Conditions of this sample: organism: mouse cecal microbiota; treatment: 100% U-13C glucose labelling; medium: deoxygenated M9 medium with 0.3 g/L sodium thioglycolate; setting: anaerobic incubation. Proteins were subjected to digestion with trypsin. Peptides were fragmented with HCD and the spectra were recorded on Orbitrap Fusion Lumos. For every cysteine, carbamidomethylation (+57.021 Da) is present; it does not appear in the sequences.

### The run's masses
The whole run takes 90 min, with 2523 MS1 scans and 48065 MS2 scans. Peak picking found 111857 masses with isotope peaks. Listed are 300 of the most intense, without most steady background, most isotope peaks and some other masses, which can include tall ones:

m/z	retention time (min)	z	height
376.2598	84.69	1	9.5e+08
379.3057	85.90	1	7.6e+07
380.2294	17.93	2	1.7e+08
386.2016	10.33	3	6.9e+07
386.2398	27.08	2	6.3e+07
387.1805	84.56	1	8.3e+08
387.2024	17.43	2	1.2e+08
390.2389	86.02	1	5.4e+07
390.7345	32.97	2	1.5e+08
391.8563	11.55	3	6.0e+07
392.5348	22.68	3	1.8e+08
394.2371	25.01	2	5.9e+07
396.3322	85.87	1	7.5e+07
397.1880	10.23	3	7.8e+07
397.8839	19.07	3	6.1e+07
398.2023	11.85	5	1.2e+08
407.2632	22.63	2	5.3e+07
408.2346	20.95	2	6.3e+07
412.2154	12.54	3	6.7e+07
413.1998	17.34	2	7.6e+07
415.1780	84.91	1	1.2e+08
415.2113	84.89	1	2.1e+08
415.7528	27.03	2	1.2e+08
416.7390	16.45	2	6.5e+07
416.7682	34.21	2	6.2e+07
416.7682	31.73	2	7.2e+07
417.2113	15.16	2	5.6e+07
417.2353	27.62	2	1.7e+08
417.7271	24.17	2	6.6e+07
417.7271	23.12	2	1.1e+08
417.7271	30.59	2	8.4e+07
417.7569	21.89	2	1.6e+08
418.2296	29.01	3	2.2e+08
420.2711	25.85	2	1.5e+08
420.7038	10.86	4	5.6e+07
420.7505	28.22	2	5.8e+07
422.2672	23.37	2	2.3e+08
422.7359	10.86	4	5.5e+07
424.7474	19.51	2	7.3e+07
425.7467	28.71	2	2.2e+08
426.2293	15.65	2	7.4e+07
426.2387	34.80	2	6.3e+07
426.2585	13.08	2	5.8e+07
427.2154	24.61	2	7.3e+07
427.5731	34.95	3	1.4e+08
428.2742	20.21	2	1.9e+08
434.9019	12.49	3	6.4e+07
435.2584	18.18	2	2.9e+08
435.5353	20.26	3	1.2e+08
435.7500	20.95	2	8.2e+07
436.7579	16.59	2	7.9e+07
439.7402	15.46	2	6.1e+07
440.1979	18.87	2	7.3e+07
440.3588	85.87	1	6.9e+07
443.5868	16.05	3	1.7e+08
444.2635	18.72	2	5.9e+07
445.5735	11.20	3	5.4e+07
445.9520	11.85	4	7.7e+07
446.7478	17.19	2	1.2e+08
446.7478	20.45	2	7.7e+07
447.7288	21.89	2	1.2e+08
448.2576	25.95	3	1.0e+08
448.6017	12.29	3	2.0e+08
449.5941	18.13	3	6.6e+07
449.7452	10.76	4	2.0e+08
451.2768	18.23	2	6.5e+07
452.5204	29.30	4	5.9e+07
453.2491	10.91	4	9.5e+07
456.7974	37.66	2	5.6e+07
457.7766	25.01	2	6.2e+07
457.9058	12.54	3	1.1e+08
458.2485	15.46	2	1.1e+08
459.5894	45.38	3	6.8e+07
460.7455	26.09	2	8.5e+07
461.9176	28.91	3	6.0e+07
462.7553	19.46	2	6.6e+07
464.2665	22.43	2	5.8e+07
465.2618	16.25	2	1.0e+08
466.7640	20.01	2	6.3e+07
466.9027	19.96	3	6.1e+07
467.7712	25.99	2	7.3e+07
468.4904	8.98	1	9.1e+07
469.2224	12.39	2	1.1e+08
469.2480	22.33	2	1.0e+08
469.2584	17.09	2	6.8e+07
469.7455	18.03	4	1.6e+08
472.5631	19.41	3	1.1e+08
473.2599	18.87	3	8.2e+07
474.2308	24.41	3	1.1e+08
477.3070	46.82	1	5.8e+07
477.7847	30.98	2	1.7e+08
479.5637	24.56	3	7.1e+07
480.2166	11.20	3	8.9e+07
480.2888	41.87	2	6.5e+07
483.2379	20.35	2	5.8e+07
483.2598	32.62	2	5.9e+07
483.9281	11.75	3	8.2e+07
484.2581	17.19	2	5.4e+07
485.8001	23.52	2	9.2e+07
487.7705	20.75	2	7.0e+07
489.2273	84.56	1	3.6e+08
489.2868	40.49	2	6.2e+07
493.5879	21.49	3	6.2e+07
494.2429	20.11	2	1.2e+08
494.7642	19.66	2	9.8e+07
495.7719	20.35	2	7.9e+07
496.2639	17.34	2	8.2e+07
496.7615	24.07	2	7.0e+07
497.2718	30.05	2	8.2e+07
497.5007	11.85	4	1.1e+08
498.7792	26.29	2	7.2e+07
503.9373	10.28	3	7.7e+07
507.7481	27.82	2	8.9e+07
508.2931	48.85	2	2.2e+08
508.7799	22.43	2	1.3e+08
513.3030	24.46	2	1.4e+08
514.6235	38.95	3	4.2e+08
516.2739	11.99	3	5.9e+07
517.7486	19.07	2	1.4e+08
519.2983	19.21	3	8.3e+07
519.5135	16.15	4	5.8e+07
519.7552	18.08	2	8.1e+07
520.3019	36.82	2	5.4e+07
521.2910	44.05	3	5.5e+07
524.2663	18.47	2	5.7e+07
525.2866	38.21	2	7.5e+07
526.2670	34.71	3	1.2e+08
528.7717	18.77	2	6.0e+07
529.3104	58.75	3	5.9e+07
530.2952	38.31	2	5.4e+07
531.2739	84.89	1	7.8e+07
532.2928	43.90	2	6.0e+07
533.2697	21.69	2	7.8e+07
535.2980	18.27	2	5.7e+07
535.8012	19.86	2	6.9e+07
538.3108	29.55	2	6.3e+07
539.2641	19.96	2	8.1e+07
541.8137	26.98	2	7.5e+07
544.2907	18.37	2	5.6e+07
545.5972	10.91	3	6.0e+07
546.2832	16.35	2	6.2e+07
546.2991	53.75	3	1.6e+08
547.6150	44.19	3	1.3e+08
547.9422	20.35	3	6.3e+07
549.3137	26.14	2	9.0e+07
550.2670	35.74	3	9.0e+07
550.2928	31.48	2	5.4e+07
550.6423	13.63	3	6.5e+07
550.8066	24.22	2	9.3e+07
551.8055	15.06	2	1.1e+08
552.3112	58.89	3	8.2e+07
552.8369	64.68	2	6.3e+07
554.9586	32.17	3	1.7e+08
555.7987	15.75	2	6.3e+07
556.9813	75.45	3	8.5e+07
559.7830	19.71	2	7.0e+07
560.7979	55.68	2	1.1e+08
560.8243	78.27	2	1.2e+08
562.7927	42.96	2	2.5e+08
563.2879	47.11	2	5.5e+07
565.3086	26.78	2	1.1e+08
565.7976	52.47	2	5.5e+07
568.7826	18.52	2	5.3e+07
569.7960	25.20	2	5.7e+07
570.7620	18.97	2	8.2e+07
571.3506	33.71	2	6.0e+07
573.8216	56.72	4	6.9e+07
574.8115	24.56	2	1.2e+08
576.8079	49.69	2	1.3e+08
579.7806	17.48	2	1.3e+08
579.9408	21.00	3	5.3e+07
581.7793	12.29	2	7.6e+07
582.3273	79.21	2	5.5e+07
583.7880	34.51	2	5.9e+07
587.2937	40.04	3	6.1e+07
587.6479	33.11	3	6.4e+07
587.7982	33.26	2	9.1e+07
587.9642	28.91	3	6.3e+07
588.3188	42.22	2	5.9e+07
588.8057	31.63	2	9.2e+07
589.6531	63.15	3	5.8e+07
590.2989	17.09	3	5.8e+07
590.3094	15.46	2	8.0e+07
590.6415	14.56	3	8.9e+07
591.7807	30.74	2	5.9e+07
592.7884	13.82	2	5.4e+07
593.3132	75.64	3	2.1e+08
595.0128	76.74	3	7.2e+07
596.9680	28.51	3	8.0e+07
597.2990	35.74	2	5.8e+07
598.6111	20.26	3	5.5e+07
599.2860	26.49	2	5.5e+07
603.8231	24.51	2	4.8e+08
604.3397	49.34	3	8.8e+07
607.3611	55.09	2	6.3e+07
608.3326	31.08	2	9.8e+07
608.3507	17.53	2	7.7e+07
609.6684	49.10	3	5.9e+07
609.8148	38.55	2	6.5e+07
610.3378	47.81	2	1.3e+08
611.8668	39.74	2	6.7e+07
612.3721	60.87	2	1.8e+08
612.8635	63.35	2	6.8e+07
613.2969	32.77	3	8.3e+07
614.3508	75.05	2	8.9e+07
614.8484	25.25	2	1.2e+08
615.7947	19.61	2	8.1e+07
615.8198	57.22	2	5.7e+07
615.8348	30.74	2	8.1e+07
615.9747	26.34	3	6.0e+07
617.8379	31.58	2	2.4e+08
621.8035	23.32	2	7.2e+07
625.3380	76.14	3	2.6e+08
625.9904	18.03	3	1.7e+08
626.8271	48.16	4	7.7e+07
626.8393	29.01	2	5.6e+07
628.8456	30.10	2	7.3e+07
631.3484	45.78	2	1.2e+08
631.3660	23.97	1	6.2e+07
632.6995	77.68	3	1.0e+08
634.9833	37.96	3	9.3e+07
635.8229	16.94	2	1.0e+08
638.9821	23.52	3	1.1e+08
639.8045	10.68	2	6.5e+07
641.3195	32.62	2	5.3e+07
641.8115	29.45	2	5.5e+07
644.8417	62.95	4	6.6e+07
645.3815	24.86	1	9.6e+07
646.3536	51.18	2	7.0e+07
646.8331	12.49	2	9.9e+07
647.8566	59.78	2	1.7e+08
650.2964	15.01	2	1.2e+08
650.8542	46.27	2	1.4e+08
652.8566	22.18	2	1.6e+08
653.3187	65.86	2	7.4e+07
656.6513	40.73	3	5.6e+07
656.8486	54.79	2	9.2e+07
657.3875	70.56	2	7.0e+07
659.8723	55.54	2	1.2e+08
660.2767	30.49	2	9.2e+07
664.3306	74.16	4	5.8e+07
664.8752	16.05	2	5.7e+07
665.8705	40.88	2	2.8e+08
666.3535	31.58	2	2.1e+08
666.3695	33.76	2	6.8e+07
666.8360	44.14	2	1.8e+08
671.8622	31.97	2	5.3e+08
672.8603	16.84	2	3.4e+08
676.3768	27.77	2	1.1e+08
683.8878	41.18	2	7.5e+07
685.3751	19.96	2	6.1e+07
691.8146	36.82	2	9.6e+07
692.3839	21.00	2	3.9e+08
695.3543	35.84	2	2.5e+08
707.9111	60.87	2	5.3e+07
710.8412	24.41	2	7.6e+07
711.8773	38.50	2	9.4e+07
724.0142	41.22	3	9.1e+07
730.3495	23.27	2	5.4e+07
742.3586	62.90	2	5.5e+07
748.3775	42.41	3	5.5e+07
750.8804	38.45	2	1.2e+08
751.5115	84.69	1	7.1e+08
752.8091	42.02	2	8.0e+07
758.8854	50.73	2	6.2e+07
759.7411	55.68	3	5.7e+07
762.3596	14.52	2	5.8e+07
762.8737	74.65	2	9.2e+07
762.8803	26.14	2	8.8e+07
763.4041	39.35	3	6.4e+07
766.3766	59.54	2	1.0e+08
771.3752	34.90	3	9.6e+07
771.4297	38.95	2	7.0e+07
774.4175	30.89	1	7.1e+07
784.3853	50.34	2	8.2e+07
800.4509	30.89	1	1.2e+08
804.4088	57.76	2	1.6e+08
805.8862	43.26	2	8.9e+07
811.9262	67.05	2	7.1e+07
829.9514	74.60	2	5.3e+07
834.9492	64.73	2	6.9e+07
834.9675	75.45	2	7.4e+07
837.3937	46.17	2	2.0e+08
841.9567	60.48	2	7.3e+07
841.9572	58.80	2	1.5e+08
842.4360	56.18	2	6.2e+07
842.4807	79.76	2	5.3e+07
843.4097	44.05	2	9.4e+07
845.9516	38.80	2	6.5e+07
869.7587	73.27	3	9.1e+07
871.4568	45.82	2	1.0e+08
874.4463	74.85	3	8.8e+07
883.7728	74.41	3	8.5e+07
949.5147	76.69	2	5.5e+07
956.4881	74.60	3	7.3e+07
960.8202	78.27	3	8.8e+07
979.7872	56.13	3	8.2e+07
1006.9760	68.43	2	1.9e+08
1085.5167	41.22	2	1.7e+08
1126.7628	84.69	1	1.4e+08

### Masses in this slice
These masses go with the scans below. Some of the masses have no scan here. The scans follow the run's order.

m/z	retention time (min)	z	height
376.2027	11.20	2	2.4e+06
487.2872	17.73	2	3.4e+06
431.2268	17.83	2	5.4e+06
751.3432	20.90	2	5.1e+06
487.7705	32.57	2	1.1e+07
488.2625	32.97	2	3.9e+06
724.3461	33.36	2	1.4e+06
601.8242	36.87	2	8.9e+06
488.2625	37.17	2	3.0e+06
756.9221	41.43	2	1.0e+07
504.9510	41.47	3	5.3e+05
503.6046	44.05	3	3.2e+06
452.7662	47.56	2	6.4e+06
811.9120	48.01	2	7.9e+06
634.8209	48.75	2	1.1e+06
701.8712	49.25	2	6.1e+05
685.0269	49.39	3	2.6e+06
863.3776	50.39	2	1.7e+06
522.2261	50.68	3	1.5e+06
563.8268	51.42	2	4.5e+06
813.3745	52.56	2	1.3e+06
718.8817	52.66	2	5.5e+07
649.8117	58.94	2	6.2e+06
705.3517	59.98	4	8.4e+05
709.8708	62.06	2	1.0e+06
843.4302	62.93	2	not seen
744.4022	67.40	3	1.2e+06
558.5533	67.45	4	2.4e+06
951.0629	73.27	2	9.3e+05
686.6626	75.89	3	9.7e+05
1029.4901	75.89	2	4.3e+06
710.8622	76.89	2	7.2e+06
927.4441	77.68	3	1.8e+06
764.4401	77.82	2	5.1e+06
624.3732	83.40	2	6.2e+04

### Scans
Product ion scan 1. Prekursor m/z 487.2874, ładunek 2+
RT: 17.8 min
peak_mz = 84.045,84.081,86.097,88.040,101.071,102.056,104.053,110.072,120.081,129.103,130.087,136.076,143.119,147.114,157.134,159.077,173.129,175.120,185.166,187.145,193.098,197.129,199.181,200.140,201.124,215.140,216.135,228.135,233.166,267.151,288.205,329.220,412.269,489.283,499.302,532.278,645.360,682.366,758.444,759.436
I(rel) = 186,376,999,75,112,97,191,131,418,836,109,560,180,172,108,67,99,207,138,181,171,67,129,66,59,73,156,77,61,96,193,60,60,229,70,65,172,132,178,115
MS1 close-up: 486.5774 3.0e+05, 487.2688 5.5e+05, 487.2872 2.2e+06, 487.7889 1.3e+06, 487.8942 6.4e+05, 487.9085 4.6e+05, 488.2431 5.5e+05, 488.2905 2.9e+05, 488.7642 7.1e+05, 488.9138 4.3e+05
Fragment assignments:
175.120,y1
532.278,y4
645.360,y5
758.444,y6
216.135,b2
329.220,b3
84.045,Imm-E-H2O
84.081,Imm-K-NH3
86.097,Imm-L/I
88.040,Imm-D
102.056,Imm-E
Matches:
* KSLLIDER (confidence 35%)
* SKILEDLR (confidence 25%)
* something unlisted (confidence 40%)
The evidence is split between these peptides.

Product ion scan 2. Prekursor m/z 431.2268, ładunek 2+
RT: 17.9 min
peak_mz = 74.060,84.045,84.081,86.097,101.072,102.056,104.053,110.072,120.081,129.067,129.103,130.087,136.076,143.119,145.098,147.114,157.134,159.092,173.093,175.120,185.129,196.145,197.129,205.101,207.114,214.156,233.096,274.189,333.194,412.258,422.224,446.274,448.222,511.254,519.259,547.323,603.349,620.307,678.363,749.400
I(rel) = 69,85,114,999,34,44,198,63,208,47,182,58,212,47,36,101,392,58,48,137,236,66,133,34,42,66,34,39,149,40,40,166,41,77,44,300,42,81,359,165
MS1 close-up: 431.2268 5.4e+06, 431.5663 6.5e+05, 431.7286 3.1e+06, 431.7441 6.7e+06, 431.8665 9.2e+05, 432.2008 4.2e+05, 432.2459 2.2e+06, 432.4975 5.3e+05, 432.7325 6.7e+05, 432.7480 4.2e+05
Fragment assignments:
147.114,y1
333.194,y2
448.222,y3
519.259,y4
620.307,y5
129.103,y1-H2O
130.087,y1-NH3
511.254,b5-H2O
101.072,a1
214.156,a2
422.224,precursor-H2O^2+
74.060,Imm-T
84.045,Imm-Q-NH3
84.081,Imm-K-NH3
86.097,Imm-L/I
159.092,Imm-W
Matches:
* QITADWK (confidence 90%)

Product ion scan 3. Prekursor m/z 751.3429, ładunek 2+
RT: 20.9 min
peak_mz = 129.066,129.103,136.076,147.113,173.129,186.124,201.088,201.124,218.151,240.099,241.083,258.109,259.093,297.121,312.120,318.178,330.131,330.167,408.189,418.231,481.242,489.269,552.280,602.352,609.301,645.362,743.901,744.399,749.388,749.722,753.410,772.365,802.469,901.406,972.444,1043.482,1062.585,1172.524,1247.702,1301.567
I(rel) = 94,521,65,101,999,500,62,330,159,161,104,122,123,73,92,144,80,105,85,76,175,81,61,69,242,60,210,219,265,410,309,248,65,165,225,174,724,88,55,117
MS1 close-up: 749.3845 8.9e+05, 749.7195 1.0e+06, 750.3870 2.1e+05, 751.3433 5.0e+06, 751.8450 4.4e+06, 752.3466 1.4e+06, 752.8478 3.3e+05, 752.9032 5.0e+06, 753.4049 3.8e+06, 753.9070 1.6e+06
Fragment assignments:
147.113,y1
318.178,y3
481.242,y4
552.280,y5
609.301,y6
772.365,y7
901.406,y8
972.444,y9
1043.482,y10
1172.524,y11
1301.567,y12
201.124,b2
330.167,b3
129.103,y1-H2O
173.129,a2
129.066,int GA
201.088,int EA
241.083,int EE-H2O
259.093,int EE
312.120,int EEA-H2O
330.131,int EEA
136.076,Imm-Y
Matches:
* TVEEAAEYGAYGNK (confidence 99%)

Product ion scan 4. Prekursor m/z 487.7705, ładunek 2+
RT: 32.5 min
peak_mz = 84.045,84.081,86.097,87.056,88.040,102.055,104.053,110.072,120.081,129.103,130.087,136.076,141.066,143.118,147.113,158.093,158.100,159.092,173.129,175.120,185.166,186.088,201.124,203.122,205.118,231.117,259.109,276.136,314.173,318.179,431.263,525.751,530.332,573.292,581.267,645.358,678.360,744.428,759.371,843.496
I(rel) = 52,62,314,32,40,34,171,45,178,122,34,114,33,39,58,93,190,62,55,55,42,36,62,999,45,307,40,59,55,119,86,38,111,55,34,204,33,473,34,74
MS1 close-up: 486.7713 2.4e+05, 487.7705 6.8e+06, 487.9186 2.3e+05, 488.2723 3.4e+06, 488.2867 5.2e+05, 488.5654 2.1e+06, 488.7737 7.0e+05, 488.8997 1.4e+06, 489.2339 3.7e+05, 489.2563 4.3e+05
Fragment assignments:
147.113,y1
318.179,y3
431.263,y4
530.332,y5
645.358,y6
744.428,y7
843.496,y8
231.117,b2
129.103,y1-H2O
130.087,y1-NH3
203.122,a2
314.173,int VVD
84.081,Imm-K-NH3
86.097,Imm-L/I
87.056,Imm-N
88.040,Imm-D
104.053,Imm-M
Matches:
* MVVDVLNGK (confidence 99%)

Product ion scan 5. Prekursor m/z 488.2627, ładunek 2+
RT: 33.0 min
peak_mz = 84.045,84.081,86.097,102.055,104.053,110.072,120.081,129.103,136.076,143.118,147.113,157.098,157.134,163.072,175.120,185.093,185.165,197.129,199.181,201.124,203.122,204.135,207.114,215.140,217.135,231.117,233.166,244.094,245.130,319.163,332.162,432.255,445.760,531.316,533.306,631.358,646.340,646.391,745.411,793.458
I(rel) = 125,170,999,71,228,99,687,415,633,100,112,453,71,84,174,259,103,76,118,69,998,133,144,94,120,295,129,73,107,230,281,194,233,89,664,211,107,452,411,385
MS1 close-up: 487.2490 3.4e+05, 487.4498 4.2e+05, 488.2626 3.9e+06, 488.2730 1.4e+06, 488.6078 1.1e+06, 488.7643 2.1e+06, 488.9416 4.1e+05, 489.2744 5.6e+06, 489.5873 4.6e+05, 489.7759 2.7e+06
Against scan 4, this peptide measures about 0.98 Da heavier. The peaks in common include scan 4's b2 and y1. Shifted by that mass: that scan's y3 to 319.163, y5 to 531.316, y6 to 646.340, y7 to 745.411.
Fragment assignments:
147.113,y1
204.135,y2
319.163,y3
531.316,y5
646.340,y6
745.411,y7
231.117,b2
129.103,y1-H2O
203.122,a2
84.081,Imm-K-NH3
86.097,Imm-L/I
104.053,Imm-M
Matches:
* MVVDVLN(deam)GK (confidence 99%)

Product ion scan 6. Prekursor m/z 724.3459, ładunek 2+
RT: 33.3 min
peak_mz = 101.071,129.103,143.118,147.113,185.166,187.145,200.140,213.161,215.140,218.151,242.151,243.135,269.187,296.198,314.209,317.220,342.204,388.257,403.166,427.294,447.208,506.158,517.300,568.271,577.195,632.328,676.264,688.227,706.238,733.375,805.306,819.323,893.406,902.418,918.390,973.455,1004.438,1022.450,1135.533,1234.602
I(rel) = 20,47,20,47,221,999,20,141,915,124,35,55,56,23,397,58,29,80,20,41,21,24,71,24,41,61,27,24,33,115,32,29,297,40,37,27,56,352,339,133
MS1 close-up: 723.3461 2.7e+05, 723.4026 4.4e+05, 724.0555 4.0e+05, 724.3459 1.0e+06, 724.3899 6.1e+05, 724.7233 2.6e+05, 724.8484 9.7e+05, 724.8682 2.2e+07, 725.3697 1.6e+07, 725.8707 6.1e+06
Fragment assignments:
902.418,y8
973.455,y9
213.161,b2
185.166,a2
Matches:
* VIMMAGPCAVENR (confidence 90%)

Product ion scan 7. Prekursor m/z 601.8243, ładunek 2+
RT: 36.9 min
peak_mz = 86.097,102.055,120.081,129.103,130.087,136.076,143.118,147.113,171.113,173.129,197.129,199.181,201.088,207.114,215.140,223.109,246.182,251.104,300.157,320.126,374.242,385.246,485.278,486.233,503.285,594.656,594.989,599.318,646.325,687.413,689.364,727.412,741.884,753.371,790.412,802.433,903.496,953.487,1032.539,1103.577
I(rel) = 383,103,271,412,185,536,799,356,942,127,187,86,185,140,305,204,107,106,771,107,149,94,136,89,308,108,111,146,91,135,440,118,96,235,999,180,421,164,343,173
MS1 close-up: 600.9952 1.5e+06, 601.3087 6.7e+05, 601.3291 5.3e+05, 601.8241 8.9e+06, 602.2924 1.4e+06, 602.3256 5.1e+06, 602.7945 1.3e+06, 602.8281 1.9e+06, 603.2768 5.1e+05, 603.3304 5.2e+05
Fragment assignments:
147.113,y1
246.182,y2
374.242,y3
503.285,y4
689.364,y5
790.412,y6
903.496,y7
1032.539,y8
1103.577,y9
171.113,b2
300.157,b3
129.103,y1-H2O
130.087,y1-NH3
485.278,y4-H2O
143.118,a2
197.129,int IT-H2O
201.088,int AE
215.140,int IT
86.097,Imm-L/I
102.055,Imm-E
Matches:
* VAEITWEQVK (confidence 99%)
Apparently also in the isolation window: AREELKNGVDALADAVK [z=3] - b4 486.233, b5 599.318, b6 727.412, y8 802.433

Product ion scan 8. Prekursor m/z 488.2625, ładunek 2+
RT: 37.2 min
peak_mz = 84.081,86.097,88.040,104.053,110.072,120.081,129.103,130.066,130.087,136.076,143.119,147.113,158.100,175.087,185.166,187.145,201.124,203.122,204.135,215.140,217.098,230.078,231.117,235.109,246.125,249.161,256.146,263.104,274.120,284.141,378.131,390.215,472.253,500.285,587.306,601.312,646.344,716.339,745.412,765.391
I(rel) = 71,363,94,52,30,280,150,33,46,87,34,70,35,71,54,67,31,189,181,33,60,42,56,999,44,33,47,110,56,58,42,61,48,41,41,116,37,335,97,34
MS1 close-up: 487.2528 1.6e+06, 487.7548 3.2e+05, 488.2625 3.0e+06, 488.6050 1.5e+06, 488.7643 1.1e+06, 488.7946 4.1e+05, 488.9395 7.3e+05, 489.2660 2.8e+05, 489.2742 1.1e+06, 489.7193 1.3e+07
Same precursor as scan 5, but 4 min later. Recurring here: scan 5's b2, y1, y2, y6 and y7.
Fragment assignments:
147.113,y1
204.135,y2
646.344,y6
745.412,y7
231.117,b2
129.103,y1-H2O
130.087,y1-NH3
203.122,a2
84.081,Imm-K-NH3
86.097,Imm-L/I
88.040,Imm-D
104.053,Imm-M
Matches:
* MVVDVLN(deam)GK (confidence 70%)
* something unlisted (confidence 30%)

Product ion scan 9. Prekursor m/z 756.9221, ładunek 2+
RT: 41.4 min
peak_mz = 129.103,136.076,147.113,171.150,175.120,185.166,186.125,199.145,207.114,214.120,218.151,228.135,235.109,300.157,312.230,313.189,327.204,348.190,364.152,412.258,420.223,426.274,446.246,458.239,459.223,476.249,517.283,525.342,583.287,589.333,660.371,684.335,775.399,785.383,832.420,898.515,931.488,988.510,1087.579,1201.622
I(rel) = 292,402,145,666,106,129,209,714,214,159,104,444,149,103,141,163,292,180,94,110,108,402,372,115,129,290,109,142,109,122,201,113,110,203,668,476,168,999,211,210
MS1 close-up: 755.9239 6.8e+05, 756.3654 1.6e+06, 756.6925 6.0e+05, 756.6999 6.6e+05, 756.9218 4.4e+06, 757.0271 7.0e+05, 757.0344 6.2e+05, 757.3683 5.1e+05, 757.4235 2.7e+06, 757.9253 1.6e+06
Fragment assignments:
147.113,y1
348.190,y3
476.249,y4
589.333,y5
660.371,y6
775.399,y7
832.420,y8
931.488,y9
988.510,y10
1087.579,y11
1201.622,y12
199.145,b2
312.230,b3
426.274,b4
525.342,b5
129.103,y1-H2O
458.239,y4-H2O
459.223,y4-NH3
171.150,a2
186.125,int NV-CO
214.120,int NV
228.135,int IN
300.157,int DAI
313.189,int AIQ
327.204,int VIN
Matches:
* VVINVGVGDAIQNSK (confidence 99%)

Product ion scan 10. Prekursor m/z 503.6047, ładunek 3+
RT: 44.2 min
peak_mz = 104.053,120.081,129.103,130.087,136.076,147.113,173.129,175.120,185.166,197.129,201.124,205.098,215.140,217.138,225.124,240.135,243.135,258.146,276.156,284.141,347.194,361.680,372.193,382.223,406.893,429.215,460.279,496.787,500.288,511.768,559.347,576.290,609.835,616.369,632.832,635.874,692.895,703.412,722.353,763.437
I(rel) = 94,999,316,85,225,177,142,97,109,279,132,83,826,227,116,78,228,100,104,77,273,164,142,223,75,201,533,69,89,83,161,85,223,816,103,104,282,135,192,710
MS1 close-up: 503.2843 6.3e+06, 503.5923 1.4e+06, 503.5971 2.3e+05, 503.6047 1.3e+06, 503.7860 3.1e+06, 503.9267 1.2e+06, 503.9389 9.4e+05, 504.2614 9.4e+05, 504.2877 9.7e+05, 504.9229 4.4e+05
Fragment assignments:
147.113,y1
197.129,y3^2+
129.103,y1-H2O
130.087,y1-NH3
120.081,Imm-F
Matches:
* IAKPLFSDEDFVK (confidence 60%)
* something unlisted (confidence 40%)

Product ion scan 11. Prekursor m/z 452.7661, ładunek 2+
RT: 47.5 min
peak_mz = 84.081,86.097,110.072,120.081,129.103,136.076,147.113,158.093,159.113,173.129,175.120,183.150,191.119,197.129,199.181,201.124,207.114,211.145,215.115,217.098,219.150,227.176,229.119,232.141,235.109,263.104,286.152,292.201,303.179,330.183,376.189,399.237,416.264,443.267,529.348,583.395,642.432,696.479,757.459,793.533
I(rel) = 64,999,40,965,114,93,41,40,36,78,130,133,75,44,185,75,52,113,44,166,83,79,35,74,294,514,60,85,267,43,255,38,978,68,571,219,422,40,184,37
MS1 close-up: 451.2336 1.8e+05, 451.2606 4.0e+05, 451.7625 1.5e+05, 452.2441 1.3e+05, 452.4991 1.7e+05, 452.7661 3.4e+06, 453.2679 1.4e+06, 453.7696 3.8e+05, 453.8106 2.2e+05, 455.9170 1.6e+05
Fragment assignments:
175.120,y1
232.141,y2
303.179,y3
416.264,y4
529.348,y5
642.432,y6
757.459,y7
263.104,b2
376.189,b3
158.093,y1-NH3
215.115,y2-NH3
286.152,y3-NH3
399.237,y4-NH3
235.109,a2
199.181,int LI-CO
201.124,int DL-CO
227.176,int LI
229.119,int DL
86.097,Imm-L/I
120.081,Imm-F
Matches:
* FDLIIAGR (confidence 98%)

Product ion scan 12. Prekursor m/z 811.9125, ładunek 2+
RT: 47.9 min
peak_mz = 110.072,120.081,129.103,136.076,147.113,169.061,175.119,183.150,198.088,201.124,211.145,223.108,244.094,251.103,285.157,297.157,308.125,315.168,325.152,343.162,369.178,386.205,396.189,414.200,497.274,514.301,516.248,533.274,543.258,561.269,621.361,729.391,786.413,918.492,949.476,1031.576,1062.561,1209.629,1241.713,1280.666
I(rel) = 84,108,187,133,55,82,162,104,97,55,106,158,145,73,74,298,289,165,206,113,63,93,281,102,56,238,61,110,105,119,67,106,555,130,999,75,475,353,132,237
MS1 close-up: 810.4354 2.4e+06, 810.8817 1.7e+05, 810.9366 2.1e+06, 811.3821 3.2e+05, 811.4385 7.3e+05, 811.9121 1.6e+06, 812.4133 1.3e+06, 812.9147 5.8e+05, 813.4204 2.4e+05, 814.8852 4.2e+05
Fragment assignments:
175.119,y1
514.301,y4
729.391,y6
786.413,y7
949.476,y8
1062.561,y9
1209.629,y10
1280.666,y11
244.094,b3
343.162,b4
414.200,b5
561.269,b6
497.274,y4-NH3
169.061,b2-H2O
325.152,b4-H2O
396.189,b5-H2O
543.258,b6-H2O
315.168,a4
386.205,a5
533.274,a6
183.150,int PI-CO
211.145,int PI
285.157,int GGVA
308.125,int YGS
120.081,Imm-F
136.076,Imm-Y
Matches:
* EGGVAFIYGSQPIER (confidence 99%)

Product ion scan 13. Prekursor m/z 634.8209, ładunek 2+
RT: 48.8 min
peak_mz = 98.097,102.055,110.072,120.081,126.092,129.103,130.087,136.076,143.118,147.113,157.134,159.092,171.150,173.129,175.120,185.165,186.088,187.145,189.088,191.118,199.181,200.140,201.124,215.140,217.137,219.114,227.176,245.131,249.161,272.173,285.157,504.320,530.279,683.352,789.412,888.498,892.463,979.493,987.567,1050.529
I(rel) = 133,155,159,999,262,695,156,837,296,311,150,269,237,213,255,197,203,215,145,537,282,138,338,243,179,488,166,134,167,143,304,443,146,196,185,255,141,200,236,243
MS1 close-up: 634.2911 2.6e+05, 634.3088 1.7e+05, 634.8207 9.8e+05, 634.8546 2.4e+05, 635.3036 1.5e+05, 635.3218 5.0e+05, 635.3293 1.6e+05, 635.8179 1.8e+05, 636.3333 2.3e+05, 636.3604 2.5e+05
Fragment assignments:
147.113,y1
504.320,y4
892.463,y7
979.493,y8
1050.529,y9
219.114,b2
129.103,y1-H2O
130.087,y1-NH3
191.118,a2
102.055,Imm-E
120.081,Imm-F
Matches:
* FAASECVPFIK (confidence 99%)

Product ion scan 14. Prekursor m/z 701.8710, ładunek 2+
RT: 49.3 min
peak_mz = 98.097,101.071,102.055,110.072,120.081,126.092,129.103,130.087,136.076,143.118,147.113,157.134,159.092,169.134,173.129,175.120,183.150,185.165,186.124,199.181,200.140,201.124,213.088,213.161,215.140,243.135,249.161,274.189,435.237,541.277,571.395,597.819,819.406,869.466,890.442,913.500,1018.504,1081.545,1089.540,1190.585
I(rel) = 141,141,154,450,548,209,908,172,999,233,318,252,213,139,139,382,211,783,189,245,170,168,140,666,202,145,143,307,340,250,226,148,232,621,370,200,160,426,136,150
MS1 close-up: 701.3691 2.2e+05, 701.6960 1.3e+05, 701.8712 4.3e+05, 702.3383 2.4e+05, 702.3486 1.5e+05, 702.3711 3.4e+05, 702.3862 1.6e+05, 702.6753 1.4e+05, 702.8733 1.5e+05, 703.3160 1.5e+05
Fragment assignments:
175.120,y1
819.406,y7
890.442,y8
1018.504,y9
1089.540,y10
1190.585,y11
213.161,b2
185.165,a2
101.071,Imm-Q
102.055,Imm-E
Matches:
* VLTAQAEAEAIMR (confidence 99%)

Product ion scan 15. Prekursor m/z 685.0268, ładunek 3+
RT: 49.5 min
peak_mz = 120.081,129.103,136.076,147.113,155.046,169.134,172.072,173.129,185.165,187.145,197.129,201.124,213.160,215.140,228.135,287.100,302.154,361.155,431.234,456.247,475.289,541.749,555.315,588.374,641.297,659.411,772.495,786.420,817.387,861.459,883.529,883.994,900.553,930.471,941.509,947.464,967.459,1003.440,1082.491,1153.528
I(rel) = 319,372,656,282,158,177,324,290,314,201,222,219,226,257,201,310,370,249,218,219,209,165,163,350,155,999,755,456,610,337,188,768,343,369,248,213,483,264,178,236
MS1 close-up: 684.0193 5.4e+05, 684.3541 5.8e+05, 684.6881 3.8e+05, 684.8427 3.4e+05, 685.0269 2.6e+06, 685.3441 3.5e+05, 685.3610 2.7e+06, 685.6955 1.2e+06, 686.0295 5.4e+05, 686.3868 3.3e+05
Fragment assignments: -
Matches: not identified

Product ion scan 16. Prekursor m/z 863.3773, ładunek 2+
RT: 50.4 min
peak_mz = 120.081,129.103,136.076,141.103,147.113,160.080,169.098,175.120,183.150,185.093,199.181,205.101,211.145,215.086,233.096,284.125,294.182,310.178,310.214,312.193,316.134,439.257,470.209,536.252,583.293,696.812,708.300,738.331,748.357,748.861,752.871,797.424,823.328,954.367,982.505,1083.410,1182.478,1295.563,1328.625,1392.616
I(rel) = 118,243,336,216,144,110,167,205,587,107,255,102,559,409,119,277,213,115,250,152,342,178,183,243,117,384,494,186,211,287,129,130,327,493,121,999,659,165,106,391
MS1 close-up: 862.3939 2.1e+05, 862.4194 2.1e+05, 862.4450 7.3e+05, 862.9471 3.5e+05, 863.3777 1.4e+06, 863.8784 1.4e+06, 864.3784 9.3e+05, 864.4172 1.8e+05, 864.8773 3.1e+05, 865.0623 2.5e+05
Fragment assignments:
175.120,y1
536.252,y4
708.300,y6
823.328,y7
954.367,y8
1083.410,y9
1182.478,y10
1295.563,y11
1392.616,y12
696.812,y12^2+
233.096,b2
738.331,y13-H2O^2+
215.086,b2-H2O
316.134,b3-H2O
205.101,a2
183.150,int PL-CO
211.145,int PL
294.182,int TPL-H2O
310.214,int PLV
312.193,int TPL
439.257,int PLVE
Matches:
* MTTPLVEMDGDEMTR (confidence 99%)

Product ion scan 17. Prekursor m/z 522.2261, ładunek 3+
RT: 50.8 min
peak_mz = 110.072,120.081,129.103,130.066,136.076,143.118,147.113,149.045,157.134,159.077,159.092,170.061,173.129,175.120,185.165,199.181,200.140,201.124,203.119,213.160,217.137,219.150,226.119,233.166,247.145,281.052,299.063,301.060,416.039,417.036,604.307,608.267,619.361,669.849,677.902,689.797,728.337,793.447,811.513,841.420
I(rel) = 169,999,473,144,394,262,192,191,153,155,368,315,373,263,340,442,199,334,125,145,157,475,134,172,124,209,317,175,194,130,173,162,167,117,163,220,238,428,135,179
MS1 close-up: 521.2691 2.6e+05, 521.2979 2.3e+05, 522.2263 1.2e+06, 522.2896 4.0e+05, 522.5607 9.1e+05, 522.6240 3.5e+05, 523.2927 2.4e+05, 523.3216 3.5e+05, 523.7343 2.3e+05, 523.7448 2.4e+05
Fragment assignments:
175.120,y1
608.267,y9^2+
689.797,y10^2+
110.072,Imm-H
136.076,Imm-Y
159.092,Imm-W
Matches:
* WYLDHQDWMDR (confidence 90%)

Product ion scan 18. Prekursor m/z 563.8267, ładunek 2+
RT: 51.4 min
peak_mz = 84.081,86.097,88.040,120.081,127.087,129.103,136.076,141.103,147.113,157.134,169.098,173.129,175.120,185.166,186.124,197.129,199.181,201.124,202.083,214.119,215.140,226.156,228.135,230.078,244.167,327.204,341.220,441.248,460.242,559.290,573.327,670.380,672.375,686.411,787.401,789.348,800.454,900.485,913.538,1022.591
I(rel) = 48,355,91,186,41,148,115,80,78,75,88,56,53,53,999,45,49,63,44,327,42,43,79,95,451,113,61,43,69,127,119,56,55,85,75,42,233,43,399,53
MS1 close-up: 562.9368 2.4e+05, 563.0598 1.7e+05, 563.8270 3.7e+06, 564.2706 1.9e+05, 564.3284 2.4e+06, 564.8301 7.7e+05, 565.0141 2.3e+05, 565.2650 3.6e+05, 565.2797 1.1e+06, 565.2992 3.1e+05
Fragment assignments:
147.113,y1
244.167,y2
460.242,y4
573.327,y5
686.411,y6
800.454,y7
913.538,y8
214.119,b2
327.204,b3
441.248,b4
129.103,y1-H2O
226.156,y2-H2O
186.124,a2
197.129,int LT-H2O
215.140,int LT
228.135,int LN
341.220,int LNI
84.081,Imm-K-NH3
86.097,Imm-L/I
88.040,Imm-D
Matches:
* NVLNILTDPK (confidence 99%)

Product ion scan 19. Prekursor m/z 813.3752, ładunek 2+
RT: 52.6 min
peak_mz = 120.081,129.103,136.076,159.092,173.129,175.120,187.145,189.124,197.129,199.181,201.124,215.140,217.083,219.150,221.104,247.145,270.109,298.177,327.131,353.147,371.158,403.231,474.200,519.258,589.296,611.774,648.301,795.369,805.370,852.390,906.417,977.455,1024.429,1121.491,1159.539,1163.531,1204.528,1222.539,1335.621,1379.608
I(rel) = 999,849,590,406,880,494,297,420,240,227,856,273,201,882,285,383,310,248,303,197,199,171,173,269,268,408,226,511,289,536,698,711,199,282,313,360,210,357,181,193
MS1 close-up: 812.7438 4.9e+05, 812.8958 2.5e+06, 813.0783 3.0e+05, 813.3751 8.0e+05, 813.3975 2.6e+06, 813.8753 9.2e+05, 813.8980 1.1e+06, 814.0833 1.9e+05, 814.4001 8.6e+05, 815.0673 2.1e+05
Fragment assignments:
175.120,y1
403.231,y3
589.296,y5
805.370,y7
906.417,y8
977.455,y9
1163.531,y10
1379.608,y12
247.145,b2
219.150,a2
474.200,int TDWA
120.081,Imm-F
159.092,Imm-W
Matches:
* FVTDWATTDADIDR (confidence 99%)

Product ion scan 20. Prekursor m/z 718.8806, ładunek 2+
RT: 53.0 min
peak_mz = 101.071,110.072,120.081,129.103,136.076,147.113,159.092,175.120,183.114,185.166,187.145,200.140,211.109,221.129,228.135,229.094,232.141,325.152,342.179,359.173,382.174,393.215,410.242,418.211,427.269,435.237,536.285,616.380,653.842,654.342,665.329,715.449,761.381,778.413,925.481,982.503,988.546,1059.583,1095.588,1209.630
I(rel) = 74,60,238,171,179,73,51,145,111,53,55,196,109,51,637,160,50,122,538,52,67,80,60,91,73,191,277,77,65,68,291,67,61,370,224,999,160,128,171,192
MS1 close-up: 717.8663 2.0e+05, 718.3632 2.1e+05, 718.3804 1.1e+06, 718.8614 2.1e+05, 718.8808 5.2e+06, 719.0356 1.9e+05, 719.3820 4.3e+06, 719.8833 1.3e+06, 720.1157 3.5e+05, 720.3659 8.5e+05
Fragment assignments:
175.120,y1
435.237,y3
536.285,y4
665.329,y5
778.413,y6
925.481,y7
982.503,y8
1095.588,y9
1209.630,y10
228.135,b2
342.179,b3
418.211,y3-NH3
761.381,y6-NH3
211.109,b2-NH3
325.152,b3-NH3
200.140,a2
229.094,int NN
120.081,Imm-F
136.076,Imm-Y
Matches:
* INNLGFIETPYR (confidence 99%)

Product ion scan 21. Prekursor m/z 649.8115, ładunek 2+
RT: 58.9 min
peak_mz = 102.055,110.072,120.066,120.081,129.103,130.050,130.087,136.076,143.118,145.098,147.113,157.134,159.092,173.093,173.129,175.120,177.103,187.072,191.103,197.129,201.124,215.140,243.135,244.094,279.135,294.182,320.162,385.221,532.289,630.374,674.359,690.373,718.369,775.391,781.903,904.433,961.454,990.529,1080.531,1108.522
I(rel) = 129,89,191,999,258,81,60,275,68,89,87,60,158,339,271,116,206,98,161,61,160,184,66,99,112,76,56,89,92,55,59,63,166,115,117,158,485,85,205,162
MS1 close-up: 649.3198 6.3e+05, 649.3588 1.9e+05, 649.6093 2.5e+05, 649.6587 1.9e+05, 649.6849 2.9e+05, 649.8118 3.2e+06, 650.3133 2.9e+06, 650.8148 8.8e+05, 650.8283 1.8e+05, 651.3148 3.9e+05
Fragment assignments:
120.066,y1
191.103,y2
385.221,b3
532.289,b4
718.369,b5
775.391,b6
904.433,b7
961.454,b8
1108.522,b9
102.055,y1-H2O
173.093,y2-H2O
320.162,y3-H2O
690.373,a5
1080.531,a9
187.072,int GE
244.094,int GEG
120.081,Imm-F
159.092,Imm-W
Matches:
* RVEFWGEGFAT (confidence 99%)

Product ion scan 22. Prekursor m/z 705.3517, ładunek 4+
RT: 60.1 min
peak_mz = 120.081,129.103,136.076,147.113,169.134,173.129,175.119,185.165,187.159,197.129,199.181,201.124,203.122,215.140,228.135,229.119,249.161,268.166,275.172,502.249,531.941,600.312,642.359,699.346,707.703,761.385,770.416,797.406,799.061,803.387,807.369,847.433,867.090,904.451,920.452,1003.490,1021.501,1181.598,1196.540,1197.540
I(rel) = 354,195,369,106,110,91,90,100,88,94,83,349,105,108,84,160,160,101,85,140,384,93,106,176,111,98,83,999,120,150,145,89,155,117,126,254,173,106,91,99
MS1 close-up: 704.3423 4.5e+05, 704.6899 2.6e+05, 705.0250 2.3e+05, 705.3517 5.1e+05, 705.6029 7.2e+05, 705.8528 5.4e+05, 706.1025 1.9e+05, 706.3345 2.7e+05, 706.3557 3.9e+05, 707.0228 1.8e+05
Fragment assignments:
175.119,y1
803.387,y8
1181.598,y12
797.406,y17^2+
531.941,y17^3+
707.703,y22^3+
229.119,b2
201.124,a2
169.134,int PV-CO
197.129,int PV
228.135,int VGA
120.081,Imm-F
Matches:
* DLGFDM(ox)SKVNVNGGAIALGHPVGASGCR via the M+3 peak (confidence 30%)
* DLGFDM(ox)SKVNVN(deam)GGAIALGHPVGASGCR via the M+2 peak (confidence 5%)
* something unlisted (confidence 65%)
A deamidated peptide is hard to tell from a heavier isotope of the unmodified one.

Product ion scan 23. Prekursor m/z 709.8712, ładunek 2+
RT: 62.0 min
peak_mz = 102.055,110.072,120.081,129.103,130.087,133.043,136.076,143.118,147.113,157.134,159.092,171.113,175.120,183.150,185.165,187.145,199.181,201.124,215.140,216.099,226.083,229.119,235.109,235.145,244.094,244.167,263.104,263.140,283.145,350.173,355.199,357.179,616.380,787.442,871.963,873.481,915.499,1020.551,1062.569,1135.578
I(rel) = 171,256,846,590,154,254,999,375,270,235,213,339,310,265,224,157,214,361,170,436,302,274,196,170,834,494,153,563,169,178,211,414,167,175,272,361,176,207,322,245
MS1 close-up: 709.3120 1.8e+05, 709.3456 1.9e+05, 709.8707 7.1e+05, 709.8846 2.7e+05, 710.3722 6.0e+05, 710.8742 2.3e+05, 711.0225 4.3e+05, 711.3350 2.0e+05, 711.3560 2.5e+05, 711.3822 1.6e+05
Fragment assignments:
147.113,y1
244.167,y2
787.442,y7
915.499,y8
1062.569,y9
244.094,b2
357.179,b3
129.103,y1-H2O
130.087,y1-NH3
355.199,y3-H2O
226.083,b2-H2O
216.099,a2
102.055,Imm-E
120.081,Imm-F
Matches:
* NEIFQMAVLEPK (confidence 99%)

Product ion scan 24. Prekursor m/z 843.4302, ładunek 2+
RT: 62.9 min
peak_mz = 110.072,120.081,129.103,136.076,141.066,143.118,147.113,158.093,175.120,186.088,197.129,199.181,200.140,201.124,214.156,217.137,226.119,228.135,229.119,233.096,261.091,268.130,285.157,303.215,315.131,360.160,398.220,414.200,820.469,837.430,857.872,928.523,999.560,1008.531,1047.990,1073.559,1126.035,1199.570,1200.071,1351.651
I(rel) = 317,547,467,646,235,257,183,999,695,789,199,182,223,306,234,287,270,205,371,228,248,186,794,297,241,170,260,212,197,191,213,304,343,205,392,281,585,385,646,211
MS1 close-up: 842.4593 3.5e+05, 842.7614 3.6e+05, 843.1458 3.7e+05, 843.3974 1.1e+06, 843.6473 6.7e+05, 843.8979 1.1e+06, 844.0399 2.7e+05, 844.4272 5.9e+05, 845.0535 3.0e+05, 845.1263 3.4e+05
Fragment assignments: -
Matches: unassigned

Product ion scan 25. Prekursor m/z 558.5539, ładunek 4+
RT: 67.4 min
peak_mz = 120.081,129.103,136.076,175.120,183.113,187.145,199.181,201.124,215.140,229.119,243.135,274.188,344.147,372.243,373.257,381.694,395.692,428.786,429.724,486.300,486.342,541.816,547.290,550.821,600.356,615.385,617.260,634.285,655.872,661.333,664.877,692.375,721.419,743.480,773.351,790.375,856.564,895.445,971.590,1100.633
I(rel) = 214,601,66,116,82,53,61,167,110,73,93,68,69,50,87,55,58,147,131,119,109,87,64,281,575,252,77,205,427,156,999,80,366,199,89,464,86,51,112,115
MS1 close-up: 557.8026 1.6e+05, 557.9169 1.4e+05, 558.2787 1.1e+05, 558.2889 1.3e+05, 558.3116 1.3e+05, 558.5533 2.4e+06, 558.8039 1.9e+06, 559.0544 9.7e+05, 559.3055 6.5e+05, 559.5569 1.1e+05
Fragment assignments:
175.120,y1
274.188,y2
373.257,y3
486.342,y4
615.385,y5
743.480,y6
372.243,y6^2+
856.564,y7
428.786,y7^2+
971.590,y8
486.300,y8^2+
1100.633,y9
550.821,y9^2+
600.356,y10^2+
664.877,y11^2+
721.419,y12^2+
692.375,y17^3+
547.290,b5
661.333,b6
790.375,b7
395.692,b7^2+
541.816,y9-H2O^2+
655.872,y11-H2O^2+
773.351,b7-NH3
129.103,a2
201.124,int EV-CO
215.140,int EL-CO
229.119,int EV
243.135,int EL
344.147,int VED
120.081,Imm-F
Matches:
* GVKFDNELEVEDLKELVVR (confidence 99%)

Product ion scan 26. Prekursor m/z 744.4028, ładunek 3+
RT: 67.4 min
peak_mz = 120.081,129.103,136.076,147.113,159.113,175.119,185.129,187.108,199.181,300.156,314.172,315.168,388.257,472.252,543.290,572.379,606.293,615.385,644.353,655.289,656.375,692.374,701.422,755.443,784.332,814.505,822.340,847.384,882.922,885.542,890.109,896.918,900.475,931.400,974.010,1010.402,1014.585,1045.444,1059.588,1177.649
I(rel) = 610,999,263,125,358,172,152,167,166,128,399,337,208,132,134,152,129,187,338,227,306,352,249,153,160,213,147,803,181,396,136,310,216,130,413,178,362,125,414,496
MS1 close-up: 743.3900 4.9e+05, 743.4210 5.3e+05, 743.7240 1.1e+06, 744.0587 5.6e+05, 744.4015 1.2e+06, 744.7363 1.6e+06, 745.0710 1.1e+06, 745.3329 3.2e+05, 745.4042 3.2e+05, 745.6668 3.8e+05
Same neutral mass as scan 25, at another charge and at about the same time. Shared peaks include that scan's y1, y5 and y17^3+.
Fragment assignments:
175.119,y1
615.385,y5
900.475,y15^2+
974.010,y16^2+
692.374,y17^3+
129.103,a2
120.081,Imm-F
Matches:
* GVKFDNELEVEDLKELVVR (confidence 60%)
* something unlisted (confidence 40%)

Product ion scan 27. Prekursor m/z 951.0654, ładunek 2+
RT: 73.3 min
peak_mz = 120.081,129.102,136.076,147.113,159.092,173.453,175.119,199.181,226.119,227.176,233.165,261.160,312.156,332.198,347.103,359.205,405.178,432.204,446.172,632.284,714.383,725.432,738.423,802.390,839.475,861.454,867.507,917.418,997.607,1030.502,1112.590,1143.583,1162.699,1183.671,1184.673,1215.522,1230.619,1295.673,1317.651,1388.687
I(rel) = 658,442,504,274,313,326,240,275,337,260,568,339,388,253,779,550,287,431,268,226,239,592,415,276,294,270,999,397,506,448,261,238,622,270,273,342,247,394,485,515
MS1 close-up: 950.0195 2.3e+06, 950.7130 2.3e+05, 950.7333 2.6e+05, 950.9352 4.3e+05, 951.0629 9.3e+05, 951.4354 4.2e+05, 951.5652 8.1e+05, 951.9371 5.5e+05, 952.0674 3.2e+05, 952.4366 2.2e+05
Fragment assignments:
175.119,y1
867.507,y9
1162.699,y12
227.176,b2
199.181,a2
Matches:
* LLLSPGASPVVPPLAGIGSR (confidence 60%)
* something unlisted (confidence 40%)

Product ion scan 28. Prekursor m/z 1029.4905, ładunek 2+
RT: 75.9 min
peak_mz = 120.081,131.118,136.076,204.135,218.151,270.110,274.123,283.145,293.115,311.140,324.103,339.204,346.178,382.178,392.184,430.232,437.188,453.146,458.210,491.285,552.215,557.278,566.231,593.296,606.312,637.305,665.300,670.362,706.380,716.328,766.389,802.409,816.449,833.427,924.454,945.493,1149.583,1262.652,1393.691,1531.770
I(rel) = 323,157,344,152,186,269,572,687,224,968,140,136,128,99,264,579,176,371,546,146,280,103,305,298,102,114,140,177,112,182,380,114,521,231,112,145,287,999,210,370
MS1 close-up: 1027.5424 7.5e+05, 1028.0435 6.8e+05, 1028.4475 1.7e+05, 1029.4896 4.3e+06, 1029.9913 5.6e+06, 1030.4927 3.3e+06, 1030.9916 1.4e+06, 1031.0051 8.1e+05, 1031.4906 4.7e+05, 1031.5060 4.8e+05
Fragment assignments:
218.151,y2
430.232,y4
593.296,y5
706.380,y6
924.454,y8
1262.652,y12
1393.691,y13
274.123,b2
437.188,b3
566.231,b4
665.300,b5
637.305,a5
339.204,int PGAL
392.184,int YEV
453.146,int CYE
552.215,int CYEV
557.278,int PGALSM
136.076,Imm-Y
Matches:
* LCYEVMPGALSMLYPDAK (confidence 99%)

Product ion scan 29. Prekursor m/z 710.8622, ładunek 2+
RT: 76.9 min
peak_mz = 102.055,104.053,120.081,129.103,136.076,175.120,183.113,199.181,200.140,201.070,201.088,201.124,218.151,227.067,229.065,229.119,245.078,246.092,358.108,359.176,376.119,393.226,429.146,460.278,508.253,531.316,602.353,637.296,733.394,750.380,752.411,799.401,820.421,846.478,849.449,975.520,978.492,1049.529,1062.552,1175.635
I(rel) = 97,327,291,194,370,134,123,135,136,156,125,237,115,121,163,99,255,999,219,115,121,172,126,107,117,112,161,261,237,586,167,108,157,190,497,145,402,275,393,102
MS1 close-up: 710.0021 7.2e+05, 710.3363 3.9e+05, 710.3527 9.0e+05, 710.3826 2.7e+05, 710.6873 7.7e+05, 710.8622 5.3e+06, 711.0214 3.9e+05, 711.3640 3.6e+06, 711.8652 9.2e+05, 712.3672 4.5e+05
Fragment assignments:
218.151,y2
460.278,y4
531.316,y5
602.353,y6
733.394,y7
846.478,y8
975.520,y9
1062.552,y10
1175.635,y11
246.092,b2
359.176,b3
129.103,y1-H2O
200.140,y2-H2O
201.124,y2-NH3
229.065,b2-NH3
102.055,Imm-E
104.053,Imm-M
Matches:
* MNISEIMAALEAK (confidence 99%)

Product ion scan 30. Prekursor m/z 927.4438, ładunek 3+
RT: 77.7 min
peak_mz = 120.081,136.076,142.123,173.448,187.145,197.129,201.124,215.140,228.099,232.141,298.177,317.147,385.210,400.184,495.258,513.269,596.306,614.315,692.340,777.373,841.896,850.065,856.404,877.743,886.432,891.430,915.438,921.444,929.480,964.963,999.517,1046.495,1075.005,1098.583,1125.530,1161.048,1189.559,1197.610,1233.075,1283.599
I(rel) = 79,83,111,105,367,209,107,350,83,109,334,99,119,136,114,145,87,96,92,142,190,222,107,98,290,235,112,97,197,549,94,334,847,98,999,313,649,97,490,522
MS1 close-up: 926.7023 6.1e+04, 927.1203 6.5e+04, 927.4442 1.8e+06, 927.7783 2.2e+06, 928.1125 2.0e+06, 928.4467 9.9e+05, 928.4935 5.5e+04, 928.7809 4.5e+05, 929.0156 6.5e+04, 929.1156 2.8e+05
Fragment assignments:
232.141,y2
692.340,y6
777.373,y14^2+
841.896,y15^2+
891.430,y16^2+
964.963,y17^2+
1046.495,y18^2+
1075.005,y19^2+
1125.530,y20^2+
1161.048,y21^2+
1189.559,y22^2+
1233.075,y23^2+
1283.599,y24^2+
215.140,b2
197.129,b2-H2O
298.177,b3-H2O
385.210,b4-H2O
513.269,b6-H2O
614.315,b7-H2O
187.145,a2
921.444,precursor-H2O^3+
201.124,int LS
317.147,int TSGA
120.081,Imm-F
136.076,Imm-Y
Matches:
* LTTSGATGYFVEYAGEAVRDLSMEGR (confidence 99%)

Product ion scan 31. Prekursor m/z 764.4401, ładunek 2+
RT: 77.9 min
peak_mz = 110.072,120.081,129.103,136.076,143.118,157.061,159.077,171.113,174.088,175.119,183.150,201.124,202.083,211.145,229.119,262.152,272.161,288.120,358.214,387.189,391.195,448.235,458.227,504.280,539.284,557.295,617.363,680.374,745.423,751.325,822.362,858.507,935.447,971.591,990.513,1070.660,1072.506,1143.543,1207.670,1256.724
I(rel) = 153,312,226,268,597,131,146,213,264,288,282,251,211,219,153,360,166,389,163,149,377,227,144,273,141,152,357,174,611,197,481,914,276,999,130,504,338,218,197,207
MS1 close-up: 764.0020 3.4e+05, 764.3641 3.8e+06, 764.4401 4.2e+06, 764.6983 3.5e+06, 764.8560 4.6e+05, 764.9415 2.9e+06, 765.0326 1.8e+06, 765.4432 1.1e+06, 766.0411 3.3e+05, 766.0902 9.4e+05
Fragment assignments:
175.119,y1
262.152,y2
391.195,y3
504.280,y4
617.363,y5
745.423,y6
858.507,y7
971.591,y8
1070.660,y9
1256.724,y11
171.113,b2
272.161,b3
458.227,b5
557.295,b6
539.284,b6-H2O
143.118,a2
159.077,int TG
201.124,int EV-CO
229.119,int EV
288.120,int TGE
387.189,int TGEV
Matches:
* GITGEVLLQLLESR (confidence 99%)

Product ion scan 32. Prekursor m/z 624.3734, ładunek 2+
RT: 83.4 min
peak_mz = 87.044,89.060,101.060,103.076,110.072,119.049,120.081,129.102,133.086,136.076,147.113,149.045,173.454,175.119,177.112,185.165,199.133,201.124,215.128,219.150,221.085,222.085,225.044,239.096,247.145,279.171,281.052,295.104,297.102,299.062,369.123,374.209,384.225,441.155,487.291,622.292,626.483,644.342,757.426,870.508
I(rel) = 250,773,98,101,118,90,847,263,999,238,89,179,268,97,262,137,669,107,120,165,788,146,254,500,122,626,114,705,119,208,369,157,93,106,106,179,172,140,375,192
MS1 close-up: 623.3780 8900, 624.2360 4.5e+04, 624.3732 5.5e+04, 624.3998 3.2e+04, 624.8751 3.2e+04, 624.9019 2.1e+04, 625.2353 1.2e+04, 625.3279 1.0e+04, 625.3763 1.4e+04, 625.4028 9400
Fragment assignments:
279.171,y2
384.225,b4
644.342,b6
757.426,b7
870.508,b8
374.209,int PYI
487.291,int PYII
120.081,Imm-F
136.076,Imm-Y
Matches:
* QVGVPYIIVFL (confidence 98%)

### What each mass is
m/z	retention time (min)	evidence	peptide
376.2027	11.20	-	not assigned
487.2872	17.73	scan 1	KSLLIDER (only a guess)
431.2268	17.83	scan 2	QITADWK
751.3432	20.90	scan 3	TVEEAAEYGAYGNK
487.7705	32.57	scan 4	MVVDVLNGK
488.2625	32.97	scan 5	MVVDVLN(deam)GK
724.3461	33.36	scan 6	VIMMAGPCAVENR
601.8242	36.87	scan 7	VAEITWEQVK
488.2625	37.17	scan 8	MVVDVLN(deam)GK (uncertain)
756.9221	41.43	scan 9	VVINVGVGDAIQNSK
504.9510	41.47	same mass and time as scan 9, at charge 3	VVINVGVGDAIQNSK
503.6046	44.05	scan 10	IAKPLFSDEDFVK (uncertain)
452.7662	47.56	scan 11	FDLIIAGR
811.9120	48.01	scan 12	EGGVAFIYGSQPIER
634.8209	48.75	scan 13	FAASECVPFIK
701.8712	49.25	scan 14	VLTAQAEAEAIMR
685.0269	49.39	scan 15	not assigned
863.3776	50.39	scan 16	MTTPLVEMDGDEMTR
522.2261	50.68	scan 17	WYLDHQDWMDR
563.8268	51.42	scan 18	NVLNILTDPK
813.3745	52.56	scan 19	FVTDWATTDADIDR
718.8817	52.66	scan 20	INNLGFIETPYR
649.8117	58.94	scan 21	RVEFWGEGFAT
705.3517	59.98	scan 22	DLGFDM(ox)SKVNVNGGAIALGHPVGASGCR via the M+3 peak (only a guess)
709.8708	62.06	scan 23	NEIFQMAVLEPK
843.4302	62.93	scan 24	not assigned
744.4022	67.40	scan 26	GVKFDNELEVEDLKELVVR (uncertain)
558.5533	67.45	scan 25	GVKFDNELEVEDLKELVVR
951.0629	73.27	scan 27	LLLSPGASPVVPPLAGIGSR (uncertain)
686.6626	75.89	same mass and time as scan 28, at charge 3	LCYEVMPGALSMLYPDAK
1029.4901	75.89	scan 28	LCYEVMPGALSMLYPDAK
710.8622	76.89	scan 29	MNISEIMAALEAK
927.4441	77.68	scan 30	LTTSGATGYFVEYAGEAVRDLSMEGR
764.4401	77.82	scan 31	GITGEVLLQLLESR
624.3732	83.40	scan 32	QVGVPYIIVFL